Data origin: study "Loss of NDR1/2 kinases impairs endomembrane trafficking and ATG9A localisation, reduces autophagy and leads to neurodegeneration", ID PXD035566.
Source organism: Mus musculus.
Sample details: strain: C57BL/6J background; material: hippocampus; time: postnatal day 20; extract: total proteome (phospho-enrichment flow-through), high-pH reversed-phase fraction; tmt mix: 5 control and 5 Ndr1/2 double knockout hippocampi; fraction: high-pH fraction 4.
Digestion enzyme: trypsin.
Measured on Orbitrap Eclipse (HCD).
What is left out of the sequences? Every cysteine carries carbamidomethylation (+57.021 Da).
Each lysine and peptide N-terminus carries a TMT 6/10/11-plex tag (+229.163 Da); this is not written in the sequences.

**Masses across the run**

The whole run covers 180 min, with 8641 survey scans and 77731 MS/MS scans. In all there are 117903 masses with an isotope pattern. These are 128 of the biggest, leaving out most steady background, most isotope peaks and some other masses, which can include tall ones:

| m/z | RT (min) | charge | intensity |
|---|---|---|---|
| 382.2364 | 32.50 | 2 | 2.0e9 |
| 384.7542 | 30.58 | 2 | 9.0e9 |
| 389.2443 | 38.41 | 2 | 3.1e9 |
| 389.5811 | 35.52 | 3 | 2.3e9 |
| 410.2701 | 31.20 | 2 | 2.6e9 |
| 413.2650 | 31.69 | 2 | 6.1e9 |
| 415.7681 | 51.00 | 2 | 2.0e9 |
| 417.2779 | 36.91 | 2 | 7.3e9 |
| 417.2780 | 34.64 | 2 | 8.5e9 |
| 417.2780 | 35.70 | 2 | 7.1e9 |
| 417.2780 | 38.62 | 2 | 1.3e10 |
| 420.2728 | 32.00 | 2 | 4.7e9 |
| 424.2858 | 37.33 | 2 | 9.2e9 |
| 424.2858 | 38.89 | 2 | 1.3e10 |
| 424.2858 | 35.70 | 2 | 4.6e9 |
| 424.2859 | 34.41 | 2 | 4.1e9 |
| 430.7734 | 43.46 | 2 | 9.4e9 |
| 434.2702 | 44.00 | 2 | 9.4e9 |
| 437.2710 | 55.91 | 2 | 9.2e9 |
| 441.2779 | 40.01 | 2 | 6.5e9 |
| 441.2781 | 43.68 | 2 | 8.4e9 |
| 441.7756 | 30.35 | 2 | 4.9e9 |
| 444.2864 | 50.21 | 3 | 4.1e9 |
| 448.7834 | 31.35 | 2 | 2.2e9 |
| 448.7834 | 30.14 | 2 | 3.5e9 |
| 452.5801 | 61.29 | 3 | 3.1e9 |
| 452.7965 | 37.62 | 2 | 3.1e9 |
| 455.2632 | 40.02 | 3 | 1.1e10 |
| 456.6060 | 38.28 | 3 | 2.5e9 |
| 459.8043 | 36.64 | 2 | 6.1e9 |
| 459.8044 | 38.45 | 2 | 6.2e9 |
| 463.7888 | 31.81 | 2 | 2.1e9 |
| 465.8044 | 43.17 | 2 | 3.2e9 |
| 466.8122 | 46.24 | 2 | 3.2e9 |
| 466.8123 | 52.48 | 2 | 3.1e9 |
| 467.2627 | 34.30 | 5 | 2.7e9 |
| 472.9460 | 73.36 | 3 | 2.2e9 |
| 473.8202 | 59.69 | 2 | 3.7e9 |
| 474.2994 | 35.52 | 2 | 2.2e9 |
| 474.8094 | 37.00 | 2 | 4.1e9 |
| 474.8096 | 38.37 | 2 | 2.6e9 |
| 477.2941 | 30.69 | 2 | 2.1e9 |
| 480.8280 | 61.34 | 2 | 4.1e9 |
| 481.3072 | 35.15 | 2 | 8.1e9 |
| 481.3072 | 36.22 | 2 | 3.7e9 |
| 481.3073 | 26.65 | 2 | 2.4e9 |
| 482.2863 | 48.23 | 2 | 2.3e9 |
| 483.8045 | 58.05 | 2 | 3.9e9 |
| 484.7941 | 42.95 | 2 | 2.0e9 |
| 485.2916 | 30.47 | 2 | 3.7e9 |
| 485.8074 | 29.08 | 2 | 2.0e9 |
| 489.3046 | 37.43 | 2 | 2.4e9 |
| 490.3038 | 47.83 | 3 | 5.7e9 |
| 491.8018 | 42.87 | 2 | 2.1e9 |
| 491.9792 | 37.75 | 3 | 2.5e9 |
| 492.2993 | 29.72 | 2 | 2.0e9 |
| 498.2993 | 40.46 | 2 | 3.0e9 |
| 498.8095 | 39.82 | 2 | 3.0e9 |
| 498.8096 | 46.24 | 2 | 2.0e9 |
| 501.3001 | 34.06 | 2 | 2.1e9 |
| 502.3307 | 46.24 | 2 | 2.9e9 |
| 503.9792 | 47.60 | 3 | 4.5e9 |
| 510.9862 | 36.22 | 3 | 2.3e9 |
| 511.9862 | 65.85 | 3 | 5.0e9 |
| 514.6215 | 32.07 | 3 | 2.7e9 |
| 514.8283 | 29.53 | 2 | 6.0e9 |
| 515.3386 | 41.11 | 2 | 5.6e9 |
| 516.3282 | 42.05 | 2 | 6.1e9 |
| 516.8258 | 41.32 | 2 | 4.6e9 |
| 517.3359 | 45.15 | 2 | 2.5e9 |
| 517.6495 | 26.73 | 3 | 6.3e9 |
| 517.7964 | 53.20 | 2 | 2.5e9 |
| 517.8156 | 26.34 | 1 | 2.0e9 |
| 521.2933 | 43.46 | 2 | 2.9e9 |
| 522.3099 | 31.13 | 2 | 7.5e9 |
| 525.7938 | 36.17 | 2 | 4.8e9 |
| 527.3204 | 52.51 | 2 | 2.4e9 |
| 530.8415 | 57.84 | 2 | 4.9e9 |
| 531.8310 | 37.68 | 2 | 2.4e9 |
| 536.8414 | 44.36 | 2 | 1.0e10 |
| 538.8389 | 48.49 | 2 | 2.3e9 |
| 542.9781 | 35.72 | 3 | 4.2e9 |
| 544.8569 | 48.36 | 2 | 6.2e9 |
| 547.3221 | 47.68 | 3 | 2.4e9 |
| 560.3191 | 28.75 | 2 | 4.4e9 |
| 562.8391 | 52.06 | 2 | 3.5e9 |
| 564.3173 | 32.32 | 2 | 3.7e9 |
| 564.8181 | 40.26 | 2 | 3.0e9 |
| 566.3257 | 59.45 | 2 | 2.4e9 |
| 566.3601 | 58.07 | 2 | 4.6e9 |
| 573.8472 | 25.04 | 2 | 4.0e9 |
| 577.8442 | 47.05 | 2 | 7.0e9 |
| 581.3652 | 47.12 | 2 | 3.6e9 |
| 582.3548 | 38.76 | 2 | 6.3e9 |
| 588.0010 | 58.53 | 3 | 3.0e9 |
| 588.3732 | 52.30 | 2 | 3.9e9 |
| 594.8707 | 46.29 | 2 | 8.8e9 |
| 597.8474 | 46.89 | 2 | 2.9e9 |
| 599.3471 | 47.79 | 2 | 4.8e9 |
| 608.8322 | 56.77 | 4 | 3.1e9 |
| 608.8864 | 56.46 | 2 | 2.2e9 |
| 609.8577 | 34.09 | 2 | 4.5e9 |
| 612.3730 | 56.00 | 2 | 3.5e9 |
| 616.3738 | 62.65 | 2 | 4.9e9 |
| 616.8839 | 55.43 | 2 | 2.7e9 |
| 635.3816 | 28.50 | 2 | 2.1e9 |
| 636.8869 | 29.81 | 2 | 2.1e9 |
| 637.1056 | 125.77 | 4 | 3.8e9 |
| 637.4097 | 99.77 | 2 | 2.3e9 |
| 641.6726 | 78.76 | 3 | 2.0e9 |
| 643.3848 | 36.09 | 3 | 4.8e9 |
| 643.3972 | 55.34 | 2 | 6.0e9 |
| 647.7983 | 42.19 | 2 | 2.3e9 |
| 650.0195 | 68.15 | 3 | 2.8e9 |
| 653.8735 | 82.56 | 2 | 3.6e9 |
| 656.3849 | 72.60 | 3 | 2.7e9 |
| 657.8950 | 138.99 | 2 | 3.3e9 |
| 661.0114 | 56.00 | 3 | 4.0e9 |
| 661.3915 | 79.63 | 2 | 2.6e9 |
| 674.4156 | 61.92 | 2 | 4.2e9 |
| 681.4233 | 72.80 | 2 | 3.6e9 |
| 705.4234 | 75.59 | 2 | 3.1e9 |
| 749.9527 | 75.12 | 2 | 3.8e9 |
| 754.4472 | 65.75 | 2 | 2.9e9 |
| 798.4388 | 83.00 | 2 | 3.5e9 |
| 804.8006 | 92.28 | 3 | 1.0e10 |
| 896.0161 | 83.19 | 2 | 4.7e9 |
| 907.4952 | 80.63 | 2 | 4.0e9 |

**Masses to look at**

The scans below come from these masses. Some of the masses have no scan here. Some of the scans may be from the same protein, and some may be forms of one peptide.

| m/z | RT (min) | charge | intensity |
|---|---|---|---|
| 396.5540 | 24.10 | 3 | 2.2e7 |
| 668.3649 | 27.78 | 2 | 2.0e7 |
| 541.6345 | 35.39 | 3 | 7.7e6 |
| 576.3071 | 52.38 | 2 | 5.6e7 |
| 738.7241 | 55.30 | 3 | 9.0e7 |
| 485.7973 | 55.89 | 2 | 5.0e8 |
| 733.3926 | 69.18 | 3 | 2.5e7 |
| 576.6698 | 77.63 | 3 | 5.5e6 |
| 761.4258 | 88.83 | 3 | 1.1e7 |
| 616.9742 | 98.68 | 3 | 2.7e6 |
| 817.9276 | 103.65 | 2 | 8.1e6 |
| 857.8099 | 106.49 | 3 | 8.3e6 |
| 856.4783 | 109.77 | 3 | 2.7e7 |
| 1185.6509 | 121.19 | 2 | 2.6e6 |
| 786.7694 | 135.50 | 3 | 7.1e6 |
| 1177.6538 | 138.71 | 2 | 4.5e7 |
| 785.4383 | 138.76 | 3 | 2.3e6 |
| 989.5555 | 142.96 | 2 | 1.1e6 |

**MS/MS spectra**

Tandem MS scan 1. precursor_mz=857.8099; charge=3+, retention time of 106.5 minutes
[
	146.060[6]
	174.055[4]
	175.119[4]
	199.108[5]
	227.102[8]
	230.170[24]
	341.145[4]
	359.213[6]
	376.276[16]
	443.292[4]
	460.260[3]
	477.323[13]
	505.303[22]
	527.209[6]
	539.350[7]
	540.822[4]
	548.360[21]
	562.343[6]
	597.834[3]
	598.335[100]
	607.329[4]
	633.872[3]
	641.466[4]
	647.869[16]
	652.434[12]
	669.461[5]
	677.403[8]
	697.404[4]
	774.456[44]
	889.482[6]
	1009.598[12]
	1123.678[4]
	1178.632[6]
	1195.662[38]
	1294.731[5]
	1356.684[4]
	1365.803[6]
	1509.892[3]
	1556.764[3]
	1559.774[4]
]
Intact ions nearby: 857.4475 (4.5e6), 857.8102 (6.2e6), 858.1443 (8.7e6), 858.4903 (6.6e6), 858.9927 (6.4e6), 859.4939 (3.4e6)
Peak annotations:
376.28	y1+
477.32	y2+
548.36	y3+
677.40	y4+
774.46	y5+
889.48	y6+
1178.63	y8+
443.29	b2+
669.46	b4+
1009.60	b8+
505.30	b8++
540.82	b9++
1195.66	b10+
598.34	b10++
1294.73	b11+
647.87	b11++
697.40	b12++
539.35	b3-NH3+
652.43	b4-NH3+
641.47	a4+
199.11	PE-CO internal
227.10	PE internal
341.15	PGAD internal
527.21	PGADAD internal
230.17	intact tag
Best hit: GRIIPGADADVVVW(kyn)DPEATK [0.90]
Protein: Dihydropyrimidinase-related protein 5 (Dpysl5, Q9EQF6)

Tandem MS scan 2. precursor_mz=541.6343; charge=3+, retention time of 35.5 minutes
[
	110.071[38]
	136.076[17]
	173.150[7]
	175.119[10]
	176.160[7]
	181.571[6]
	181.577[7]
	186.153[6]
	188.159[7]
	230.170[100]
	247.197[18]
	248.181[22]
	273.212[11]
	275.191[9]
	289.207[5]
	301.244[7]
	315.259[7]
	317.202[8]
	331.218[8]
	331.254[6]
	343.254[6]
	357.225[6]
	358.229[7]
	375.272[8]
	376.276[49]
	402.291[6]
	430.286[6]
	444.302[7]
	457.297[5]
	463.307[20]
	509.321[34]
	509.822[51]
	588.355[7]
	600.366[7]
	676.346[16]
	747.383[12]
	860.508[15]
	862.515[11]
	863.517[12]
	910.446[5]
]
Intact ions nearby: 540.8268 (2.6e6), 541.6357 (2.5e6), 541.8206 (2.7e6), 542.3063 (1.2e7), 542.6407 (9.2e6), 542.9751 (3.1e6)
Peak annotations:
376.28	y1+
463.31	y2+
600.37	y3+
357.23	y4++
331.22	b1+
676.35	b5+
747.38	b6+
910.45	b7+
110.07	imm(H)
136.08	imm(Y)
230.17	intact tag
Best hit: TGSSNAYLHSK [0.99]
Protein: A-type voltage-gated potassium channel KCND3 (Kcnd3, Q9Z0V1)

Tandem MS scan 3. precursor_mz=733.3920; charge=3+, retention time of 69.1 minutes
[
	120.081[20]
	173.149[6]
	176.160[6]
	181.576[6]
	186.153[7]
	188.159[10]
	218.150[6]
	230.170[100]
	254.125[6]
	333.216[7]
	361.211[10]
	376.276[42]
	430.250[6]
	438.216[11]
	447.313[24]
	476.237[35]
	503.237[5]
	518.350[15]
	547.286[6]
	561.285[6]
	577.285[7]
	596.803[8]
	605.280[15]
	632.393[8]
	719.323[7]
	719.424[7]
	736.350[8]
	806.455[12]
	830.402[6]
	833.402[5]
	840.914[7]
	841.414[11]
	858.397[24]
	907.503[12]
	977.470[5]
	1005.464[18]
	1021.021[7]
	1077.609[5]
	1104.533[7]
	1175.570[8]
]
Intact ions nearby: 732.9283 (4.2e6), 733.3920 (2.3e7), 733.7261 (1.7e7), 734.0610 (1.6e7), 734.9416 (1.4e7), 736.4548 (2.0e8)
Peak annotations:
376.28	y1+
447.31	y2+
518.35	y3+
632.39	y4+
719.42	y5+
806.46	y6+
907.50	y7+
1077.61	y9+
361.21	b1+
476.24	b2+
605.28	b3+
719.32	b4+
438.22	b5++
561.29	b7++
596.80	b8++
840.91	b13++
858.40	b5-NH3+
1005.46	b6-NH3+
503.24	b6-NH3++
1104.53	b7-NH3+
1175.57	b8-NH3+
333.22	a1+
577.29	a3+
120.08	imm(F)
230.17	intact tag
841.41	b13++ iso1
Best hit: MDENRFVAVTSSNAAK [0.99]
Protein: Dihydropyrimidinase-related protein 5 (Dpysl5, Q9EQF6)

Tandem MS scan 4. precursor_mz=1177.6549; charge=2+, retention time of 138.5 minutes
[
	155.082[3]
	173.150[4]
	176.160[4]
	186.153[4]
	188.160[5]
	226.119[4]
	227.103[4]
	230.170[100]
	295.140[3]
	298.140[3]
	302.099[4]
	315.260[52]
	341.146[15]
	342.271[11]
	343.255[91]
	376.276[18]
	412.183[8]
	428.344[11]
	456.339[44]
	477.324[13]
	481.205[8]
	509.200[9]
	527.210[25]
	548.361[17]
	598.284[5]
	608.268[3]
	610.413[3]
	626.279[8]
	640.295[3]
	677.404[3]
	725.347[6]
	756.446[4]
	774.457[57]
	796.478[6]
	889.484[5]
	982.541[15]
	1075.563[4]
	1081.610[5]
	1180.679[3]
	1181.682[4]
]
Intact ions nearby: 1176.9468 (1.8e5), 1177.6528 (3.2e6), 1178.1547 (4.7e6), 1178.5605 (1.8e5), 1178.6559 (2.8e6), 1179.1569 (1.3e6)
Against scan 1, the neutral mass is about 217.11 Da lighter. The peaks in common include that scan's y1+, y2+, y3+, y4+, y5+ and y6+.
Peak annotations:
376.28	y1+
477.32	y2+
548.36	y3+
677.40	y4+
774.46	y5+
889.48	y6+
1075.56	y7+
343.26	b1+
456.34	b2+
610.41	b4+
796.48	b6+
982.54	b8+
1081.61	b9+
1180.68	b10+
756.45	y5-H2O+
315.26	a1+
428.34	a2+
155.08	PG internal
226.12	PGA internal
227.10	PE internal
298.14	PEA internal
302.10	DAD internal
341.15	PGAD internal
412.18	PGADA internal
527.21	PGADAD internal
230.17	intact tag
1181.68	b10+ iso1
Best hit: IIPGADADVVVWDPEATK [0.99]
Protein: Dihydropyrimidinase-related protein 5 (Dpysl5, Q9EQF6)

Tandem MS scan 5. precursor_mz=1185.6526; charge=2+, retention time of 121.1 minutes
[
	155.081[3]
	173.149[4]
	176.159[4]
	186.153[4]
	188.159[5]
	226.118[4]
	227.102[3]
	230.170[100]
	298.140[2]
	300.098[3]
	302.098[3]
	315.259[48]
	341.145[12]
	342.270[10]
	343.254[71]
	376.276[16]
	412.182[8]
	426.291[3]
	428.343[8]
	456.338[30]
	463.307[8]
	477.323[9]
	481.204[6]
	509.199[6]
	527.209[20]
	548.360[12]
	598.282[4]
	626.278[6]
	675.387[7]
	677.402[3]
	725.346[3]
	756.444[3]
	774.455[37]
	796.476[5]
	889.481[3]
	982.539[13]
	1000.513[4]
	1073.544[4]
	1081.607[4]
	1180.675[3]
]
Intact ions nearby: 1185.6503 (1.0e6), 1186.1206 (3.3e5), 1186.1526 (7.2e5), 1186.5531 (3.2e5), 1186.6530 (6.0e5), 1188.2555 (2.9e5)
Against scan 4, this peptide measures about 16.00 Da heavier. Recurring here: scan 4's b9+, b10+, y1+, y2+, y3+, y4+, y5+ and y6+.
Peak annotations:
376.28	y1+
477.32	y2+
548.36	y3+
677.40	y4+
774.46	y5+
889.48	y6+
343.25	b1+
456.34	b2+
796.48	b6+
982.54	b8+
1081.61	b9+
1180.68	b10+
756.44	y5-H2O+
1073.54	y7-H2O+
315.26	a1+
428.34	a2+
155.08	PG internal
226.12	PGA internal
227.10	PE internal
298.14	PEA internal
302.10	DAD internal
341.15	PGAD internal
412.18	PGADA internal
527.21	PGADAD internal
230.17	intact tag
Best hit: IIPGADADVVVW(ox)DPEATK [0.75]
Protein: Dihydropyrimidinase-related protein 5 (Dpysl5, Q9EQF6), if the peptide is right

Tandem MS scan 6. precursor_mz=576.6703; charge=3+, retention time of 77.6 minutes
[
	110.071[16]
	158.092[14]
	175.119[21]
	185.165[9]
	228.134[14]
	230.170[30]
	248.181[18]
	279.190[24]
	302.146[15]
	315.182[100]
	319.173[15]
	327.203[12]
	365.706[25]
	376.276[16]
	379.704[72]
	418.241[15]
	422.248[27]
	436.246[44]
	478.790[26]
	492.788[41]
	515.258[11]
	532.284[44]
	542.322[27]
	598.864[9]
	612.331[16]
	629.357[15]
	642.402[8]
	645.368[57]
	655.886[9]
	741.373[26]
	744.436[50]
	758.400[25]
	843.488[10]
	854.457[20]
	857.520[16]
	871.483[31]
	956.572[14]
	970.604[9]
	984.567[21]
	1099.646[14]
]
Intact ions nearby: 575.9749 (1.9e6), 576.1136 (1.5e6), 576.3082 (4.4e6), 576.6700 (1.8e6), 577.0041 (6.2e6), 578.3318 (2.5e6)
Peak annotations:
175.12	y1+
319.17	y3+
418.24	y4+
532.28	y5+
645.37	y6+
744.44	y7+
857.52	y8+
970.60	y9+
1099.65	y10+
629.36	b3+
315.18	b3++
758.40	b4+
379.70	b4++
871.48	b5+
436.25	b5++
984.57	b6+
492.79	b6++
542.32	b7++
598.86	b8++
655.89	b9++
158.09	y1-NH3+
302.15	y3-NH3+
515.26	y5-NH3+
612.33	b3-NH3+
741.37	b4-NH3+
854.46	b5-NH3+
843.49	a5+
956.57	a6+
228.13	LN internal
327.20	VLN internal
230.17	intact tag
Best hit: RQDELIVLNVSGR [0.99]
Protein: A-type voltage-gated potassium channel KCND3 (Kcnd3, Q9Z0V1)

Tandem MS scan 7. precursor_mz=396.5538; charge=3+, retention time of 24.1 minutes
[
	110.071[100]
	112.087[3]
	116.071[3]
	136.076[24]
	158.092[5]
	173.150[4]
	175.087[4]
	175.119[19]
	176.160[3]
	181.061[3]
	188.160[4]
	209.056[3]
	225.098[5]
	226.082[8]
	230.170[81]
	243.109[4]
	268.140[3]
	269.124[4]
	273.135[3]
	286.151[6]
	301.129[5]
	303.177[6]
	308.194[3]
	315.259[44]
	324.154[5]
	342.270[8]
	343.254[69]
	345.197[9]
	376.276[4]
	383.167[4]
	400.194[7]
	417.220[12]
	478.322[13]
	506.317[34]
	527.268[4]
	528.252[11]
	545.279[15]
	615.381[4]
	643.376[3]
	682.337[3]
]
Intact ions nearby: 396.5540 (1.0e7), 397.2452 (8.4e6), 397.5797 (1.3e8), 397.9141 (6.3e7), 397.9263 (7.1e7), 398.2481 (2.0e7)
Peak annotations:
175.12	y1+
303.18	y2+
417.22	y3+
545.28	y4+
682.34	y5+
343.25	b1+
506.32	b2+
643.38	b3+
158.09	y1-NH3+
286.15	y2-NH3+
400.19	y3-NH3+
527.27	y4-H2O+
528.25	y4-NH3+
315.26	a1+
478.32	a2+
615.38	a3+
243.11	QN internal
273.14	YH-CO internal
301.13	YH internal
110.07	imm(H)
112.09	imm(R-NH3)
136.08	imm(Y)
230.17	intact tag
Best hit: IYHQNQR [0.99]
Protein: A-type voltage-gated potassium channel KCND3 (Kcnd3, Q9Z0V1) (or a close relative)

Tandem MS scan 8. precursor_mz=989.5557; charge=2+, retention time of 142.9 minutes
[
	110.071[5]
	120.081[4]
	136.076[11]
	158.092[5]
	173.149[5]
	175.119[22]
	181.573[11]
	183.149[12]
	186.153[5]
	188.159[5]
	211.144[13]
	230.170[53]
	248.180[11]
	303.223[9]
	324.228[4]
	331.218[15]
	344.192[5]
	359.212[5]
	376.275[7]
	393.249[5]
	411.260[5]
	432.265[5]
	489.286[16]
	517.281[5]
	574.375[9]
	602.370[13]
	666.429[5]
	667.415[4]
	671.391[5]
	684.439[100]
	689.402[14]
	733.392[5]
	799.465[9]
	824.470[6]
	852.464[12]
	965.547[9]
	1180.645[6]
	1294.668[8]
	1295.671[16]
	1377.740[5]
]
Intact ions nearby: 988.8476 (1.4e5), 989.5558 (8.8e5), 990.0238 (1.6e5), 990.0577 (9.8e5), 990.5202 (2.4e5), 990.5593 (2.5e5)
Peak annotations:
175.12	y1+
684.44	y6+
799.47	y7+
331.22	b1+
432.27	b2+
489.29	b3+
602.37	b4+
689.40	b5+
852.46	b6+
965.55	b7+
1294.67	b10+
158.09	y1-NH3+
344.19	y3-NH3+
666.43	y6-H2O+
667.42	y6-NH3+
671.39	b5-H2O+
303.22	a1+
574.38	a4+
824.47	a6+
183.15	PL-CO internal
211.14	PL internal
324.23	PLL internal
411.26	PLLS internal
136.08	imm(Y)
230.17	intact tag
Best hit: TTGLSYLVDDPLLSVR [0.99]
Protein: A-type voltage-gated potassium channel KCND3 (Kcnd3, Q9Z0V1)

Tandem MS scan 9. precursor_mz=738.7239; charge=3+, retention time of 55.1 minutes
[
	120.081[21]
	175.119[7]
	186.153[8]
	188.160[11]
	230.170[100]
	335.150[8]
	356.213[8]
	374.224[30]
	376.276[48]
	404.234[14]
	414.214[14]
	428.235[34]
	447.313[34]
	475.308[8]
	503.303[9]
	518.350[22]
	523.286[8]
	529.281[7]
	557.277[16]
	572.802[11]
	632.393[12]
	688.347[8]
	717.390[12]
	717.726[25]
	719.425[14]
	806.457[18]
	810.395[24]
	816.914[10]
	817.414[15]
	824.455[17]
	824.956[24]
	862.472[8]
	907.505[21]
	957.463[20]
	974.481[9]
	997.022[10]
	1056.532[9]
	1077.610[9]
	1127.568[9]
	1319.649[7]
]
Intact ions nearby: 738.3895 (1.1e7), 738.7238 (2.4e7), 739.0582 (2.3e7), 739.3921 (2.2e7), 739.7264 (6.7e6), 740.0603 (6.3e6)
Compared with scan 3, the neutral mass is about 16.00 Da heavier. Recurring here: that scan's y1+, y2+, y3+, y4+, y5+, y6+, y7+ and y9+.
Peak annotations:
376.28	y1+
447.31	y2+
518.35	y3+
632.39	y4+
719.43	y5+
806.46	y6+
907.51	y7+
1077.61	y9+
428.24	b2-CH4SO+
557.28	b3-CH4SO+
717.39	precursor-CH4SO+++
120.08	imm(F)
230.17	intact tag
717.73	precursor-CH4SO+++ iso1
Best hit: M(ox)DENRFVAVTSSNAAK [0.99]
Protein: Dihydropyrimidinase-related protein 5 (Dpysl5, Q9EQF6)

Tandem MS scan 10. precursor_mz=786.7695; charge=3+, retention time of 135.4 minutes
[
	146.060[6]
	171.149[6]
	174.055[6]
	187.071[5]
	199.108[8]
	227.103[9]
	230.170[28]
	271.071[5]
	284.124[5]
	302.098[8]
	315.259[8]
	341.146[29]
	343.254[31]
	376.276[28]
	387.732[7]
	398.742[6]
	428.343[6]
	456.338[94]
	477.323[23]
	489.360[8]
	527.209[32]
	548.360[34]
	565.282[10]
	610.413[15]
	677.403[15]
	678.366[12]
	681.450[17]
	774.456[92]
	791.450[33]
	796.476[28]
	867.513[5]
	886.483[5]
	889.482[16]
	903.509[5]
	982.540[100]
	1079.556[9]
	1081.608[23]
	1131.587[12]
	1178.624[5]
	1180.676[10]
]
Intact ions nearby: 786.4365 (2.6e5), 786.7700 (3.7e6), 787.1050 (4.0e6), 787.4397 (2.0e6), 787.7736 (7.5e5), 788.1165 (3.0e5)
Against scan 4, this peptide measures about 3.99 Da heavier. The peaks in common include that scan's b9+, b10+, y1+, y2+, y3+, y4+, y5+ and y6+. Moved by the same mass: scan 4's y7+ to 1079.56.
Peak annotations:
376.28	y1+
477.32	y2+
548.36	y3+
677.40	y4+
774.46	y5+
387.73	y5++
889.48	y6+
1079.56	y7+
1178.62	y8+
343.25	b1+
456.34	b2+
610.41	b4+
681.45	b5+
796.48	b6+
867.51	b7+
982.54	b8+
1081.61	b9+
1180.68	b10+
315.26	a1+
428.34	a2+
187.07	AD internal
199.11	PE-CO internal
227.10	PE internal
302.10	DAD internal
341.15	PGAD internal
527.21	PGADAD internal
230.17	intact tag
Best hit: IIPGADADVVVW(kyn)DPEATK [0.90]
Protein: Dihydropyrimidinase-related protein 5 (Dpysl5, Q9EQF6)

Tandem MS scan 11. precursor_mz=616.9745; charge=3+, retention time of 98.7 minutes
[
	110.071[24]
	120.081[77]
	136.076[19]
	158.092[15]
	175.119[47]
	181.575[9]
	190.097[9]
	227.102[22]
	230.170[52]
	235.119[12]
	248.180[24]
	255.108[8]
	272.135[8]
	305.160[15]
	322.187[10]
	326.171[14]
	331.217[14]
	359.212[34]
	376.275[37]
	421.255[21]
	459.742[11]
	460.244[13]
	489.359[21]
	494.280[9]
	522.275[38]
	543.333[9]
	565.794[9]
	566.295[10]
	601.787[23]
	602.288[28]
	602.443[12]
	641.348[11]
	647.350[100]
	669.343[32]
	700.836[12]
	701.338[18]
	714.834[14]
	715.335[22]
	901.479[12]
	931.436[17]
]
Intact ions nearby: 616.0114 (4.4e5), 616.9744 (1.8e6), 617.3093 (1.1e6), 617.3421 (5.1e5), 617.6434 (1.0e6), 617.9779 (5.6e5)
Peak annotations:
175.12	y1+
322.19	y2+
421.26	y3+
647.35	y5+
459.74	y7++
359.21	b1+
522.28	b2+
669.34	b3+
931.44	b5+
601.79	b7++
714.83	b9++
158.09	y1-NH3+
305.16	y2-NH3+
331.22	a1+
494.28	a2+
641.35	a3+
227.10	PE internal
272.14	DR internal
326.17	PEV internal
120.08	imm(F)
136.08	imm(Y)
230.17	intact tag
602.29	b7++ iso1
715.34	b9++ iso1
Best hit: EYFFDRDPEVFR [0.99]
Protein: A-type voltage-gated potassium channel KCND3 (Kcnd3, Q9Z0V1)

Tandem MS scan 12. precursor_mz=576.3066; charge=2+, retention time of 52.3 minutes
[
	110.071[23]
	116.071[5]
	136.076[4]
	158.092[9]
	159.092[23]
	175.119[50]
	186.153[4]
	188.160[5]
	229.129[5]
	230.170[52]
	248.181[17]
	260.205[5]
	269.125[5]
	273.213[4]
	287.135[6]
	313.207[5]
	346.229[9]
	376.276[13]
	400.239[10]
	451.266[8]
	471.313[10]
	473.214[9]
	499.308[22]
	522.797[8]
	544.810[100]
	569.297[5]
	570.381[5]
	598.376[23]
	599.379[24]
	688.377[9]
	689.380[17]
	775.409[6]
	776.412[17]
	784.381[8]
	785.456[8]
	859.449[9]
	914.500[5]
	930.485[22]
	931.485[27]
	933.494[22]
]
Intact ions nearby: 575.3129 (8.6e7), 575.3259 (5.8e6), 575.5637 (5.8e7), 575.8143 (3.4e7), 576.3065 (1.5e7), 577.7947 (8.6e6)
Peak annotations:
175.12	y1+
688.38	y5+
775.41	y6+
158.09	y1-NH3+
287.14	y2-NH3+
473.21	y3-NH3+
400.24	b2-CH4SO+
499.31	b3-CH4SO+
598.38	b4-CH4SO+
159.09	imm(W)
230.17	intact tag
Best hit: M(ox)SVVWER [0.99]
Protein: Dihydropyrimidinase-related protein 5 (Dpysl5, Q9EQF6)

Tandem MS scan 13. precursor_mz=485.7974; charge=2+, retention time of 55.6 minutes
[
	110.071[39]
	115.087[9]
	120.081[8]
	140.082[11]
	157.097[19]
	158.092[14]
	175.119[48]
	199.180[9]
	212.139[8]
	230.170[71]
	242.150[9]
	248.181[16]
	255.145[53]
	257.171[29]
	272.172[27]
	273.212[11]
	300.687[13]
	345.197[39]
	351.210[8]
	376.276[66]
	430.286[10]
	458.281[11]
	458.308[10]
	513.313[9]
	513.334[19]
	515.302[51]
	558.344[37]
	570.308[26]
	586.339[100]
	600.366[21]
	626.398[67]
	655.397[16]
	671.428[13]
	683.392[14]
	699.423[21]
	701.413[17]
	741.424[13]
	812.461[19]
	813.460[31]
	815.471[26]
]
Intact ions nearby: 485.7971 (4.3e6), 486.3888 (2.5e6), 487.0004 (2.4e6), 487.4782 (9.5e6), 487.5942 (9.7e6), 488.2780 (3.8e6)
Peak annotations:
175.12	y1+
272.17	y2+
513.31	y5+
626.40	y6+
345.20	b1+
458.28	b2+
515.30	b3+
586.34	b4+
699.42	b5+
158.09	y1-NH3+
255.15	y2-NH3+
430.29	a2+
558.34	a4+
671.43	a5+
242.15	IGA internal
230.17	intact tag
Best hit: DIGAIPR [0.99]
Protein: Dihydropyrimidinase-related protein 5 (Dpysl5, Q9EQF6)

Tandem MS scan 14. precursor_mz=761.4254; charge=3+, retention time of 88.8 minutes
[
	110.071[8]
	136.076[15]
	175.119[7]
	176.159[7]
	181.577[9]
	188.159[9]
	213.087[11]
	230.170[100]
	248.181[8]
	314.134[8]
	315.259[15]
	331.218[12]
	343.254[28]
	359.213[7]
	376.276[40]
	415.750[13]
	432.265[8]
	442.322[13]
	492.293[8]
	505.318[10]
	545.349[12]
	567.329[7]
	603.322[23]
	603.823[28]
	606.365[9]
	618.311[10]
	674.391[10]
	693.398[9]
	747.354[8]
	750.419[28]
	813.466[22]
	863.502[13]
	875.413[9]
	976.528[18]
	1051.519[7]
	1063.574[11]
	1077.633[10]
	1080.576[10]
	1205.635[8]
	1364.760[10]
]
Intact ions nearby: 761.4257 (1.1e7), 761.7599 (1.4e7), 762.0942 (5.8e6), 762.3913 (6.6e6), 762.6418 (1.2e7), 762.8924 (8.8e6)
Peak annotations:
376.28	y1+
505.32	y2+
606.37	y3+
693.40	y4+
750.42	y5+
863.50	y6+
1077.63	y8+
976.53	y15++
331.22	b1+
432.27	b2+
545.35	b3+
674.39	b4+
415.75	b5++
1205.64	b8+
603.32	b8++
813.47	b5-NH3+
213.09	PD internal
314.13	PDT internal
136.08	imm(Y)
230.17	intact tag
603.82	b8++ iso1
Best hit: TTLERYPDTLLGSTEK [0.99]
Protein: A-type voltage-gated potassium channel KCND3 (Kcnd3, Q9Z0V1)

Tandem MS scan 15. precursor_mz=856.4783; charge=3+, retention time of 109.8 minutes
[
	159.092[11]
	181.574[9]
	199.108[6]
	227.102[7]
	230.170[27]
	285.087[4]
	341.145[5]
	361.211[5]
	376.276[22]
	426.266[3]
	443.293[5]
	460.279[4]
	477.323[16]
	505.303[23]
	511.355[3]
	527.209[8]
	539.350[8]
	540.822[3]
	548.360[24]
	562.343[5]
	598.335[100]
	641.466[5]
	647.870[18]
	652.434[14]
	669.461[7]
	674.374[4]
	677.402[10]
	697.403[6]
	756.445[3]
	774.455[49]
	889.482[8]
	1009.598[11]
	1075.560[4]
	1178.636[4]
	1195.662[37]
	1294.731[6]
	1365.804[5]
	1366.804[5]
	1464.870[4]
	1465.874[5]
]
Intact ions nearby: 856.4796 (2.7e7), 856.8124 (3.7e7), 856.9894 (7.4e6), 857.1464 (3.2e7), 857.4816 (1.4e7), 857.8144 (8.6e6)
Relative to scan 1, the neutral mass is about 3.99 Da lighter. The peaks in common include that scan's b11++, b12++, y1+, y2+, y3+, y4+, y5+ and y6+.
Peak annotations:
376.28	y1+
477.32	y2+
548.36	y3+
677.40	y4+
774.46	y5+
889.48	y6+
1075.56	y7+
443.29	b2+
669.46	b4+
1009.60	b8+
505.30	b8++
540.82	b9++
1195.66	b10+
598.34	b10++
1294.73	b11+
647.87	b11++
697.40	b12++
756.45	y5-H2O+
426.27	b2-NH3+
539.35	b3-NH3+
652.43	b4-NH3+
1178.64	b10-NH3+
641.47	a4+
199.11	PE-CO internal
227.10	PE internal
341.15	PGAD internal
527.21	PGADAD internal
159.09	imm(W)
230.17	intact tag
Best hit: GRIIPGADADVVVWDPEATK [0.99]
Protein: Dihydropyrimidinase-related protein 5 (Dpysl5, Q9EQF6)

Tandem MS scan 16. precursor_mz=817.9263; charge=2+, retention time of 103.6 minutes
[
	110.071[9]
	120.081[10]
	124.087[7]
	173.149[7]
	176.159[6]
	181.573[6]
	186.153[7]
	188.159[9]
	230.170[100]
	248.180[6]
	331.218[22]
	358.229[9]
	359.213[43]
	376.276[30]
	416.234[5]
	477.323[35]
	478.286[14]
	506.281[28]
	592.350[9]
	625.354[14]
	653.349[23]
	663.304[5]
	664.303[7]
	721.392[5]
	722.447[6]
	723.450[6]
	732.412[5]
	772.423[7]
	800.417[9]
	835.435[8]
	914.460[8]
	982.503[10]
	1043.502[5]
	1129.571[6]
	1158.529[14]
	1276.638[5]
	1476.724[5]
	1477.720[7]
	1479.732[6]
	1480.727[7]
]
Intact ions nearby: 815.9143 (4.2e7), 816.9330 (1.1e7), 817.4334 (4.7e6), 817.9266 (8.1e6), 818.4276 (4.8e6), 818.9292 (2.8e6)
Peak annotations:
376.28	y1+
477.32	y2+
592.35	y3+
721.39	y4+
835.44	y5+
982.50	y6+
1129.57	y7+
1276.64	y8+
359.21	b1+
506.28	b2+
653.35	b3+
800.42	b4+
914.46	b5+
1043.50	b6+
1158.53	b7+
331.22	a1+
478.29	a2+
625.35	a3+
772.42	a4+
120.08	imm(F)
230.17	intact tag
Best hit: EFFFNEDTK [0.99]
Protein: A-type voltage-gated potassium channel KCND3 (Kcnd3, Q9Z0V1)

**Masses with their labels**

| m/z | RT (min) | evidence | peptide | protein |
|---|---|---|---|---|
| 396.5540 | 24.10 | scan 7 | IYHQNQR | Kcnd3 (or a close relative) |
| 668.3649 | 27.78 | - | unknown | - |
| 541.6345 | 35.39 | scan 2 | TGSSNAYLHSK | Kcnd3 |
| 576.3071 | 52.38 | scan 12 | M(ox)SVVWER | Dpysl5 |
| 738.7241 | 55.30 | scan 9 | M(ox)DENRFVAVTSSNAAK | Dpysl5 |
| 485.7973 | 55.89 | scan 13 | DIGAIPR | Dpysl5 |
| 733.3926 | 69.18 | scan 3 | MDENRFVAVTSSNAAK | Dpysl5 |
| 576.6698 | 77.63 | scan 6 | RQDELIVLNVSGR | Kcnd3 |
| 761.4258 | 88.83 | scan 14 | TTLERYPDTLLGSTEK | Kcnd3 |
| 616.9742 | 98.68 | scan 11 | EYFFDRDPEVFR | Kcnd3 |
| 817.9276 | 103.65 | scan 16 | EFFFNEDTK | Kcnd3 |
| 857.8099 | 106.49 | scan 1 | GRIIPGADADVVVW(kyn)DPEATK | Dpysl5 |
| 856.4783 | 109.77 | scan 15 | GRIIPGADADVVVWDPEATK | Dpysl5 |
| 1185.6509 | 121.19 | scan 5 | IIPGADADVVVW(ox)DPEATK (uncertain) | Dpysl5, if the peptide is right |
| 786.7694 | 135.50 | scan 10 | IIPGADADVVVW(kyn)DPEATK | Dpysl5 |
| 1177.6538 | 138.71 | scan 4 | IIPGADADVVVWDPEATK | Dpysl5 |
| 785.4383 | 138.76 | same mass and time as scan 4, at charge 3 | IIPGADADVVVWDPEATK | Dpysl5 |
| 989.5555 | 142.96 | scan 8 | TTGLSYLVDDPLLSVR | Kcnd3 |

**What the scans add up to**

- Scans 1, 3, 4, 9, 10, 12, 13 and 15: 5 peptides of Dihydropyrimidinase-related protein 5 (Dpysl5, Q9EQF6). These scans cover residues 183-189, 355-361, 368-383 and 392-411 of its 564 residues. Scan 5 may belong here too.
- Scans 2, 6, 7, 8, 11, 14 and 16: 7 peptides of A-type voltage-gated potassium channel KCND3 (Kcnd3, Q9Z0V1). These scans cover residues 37-49, 56-92, 409-415, 435-445 and 486-501 of its 655 residues. 1 of the peptides could also come from a close relative.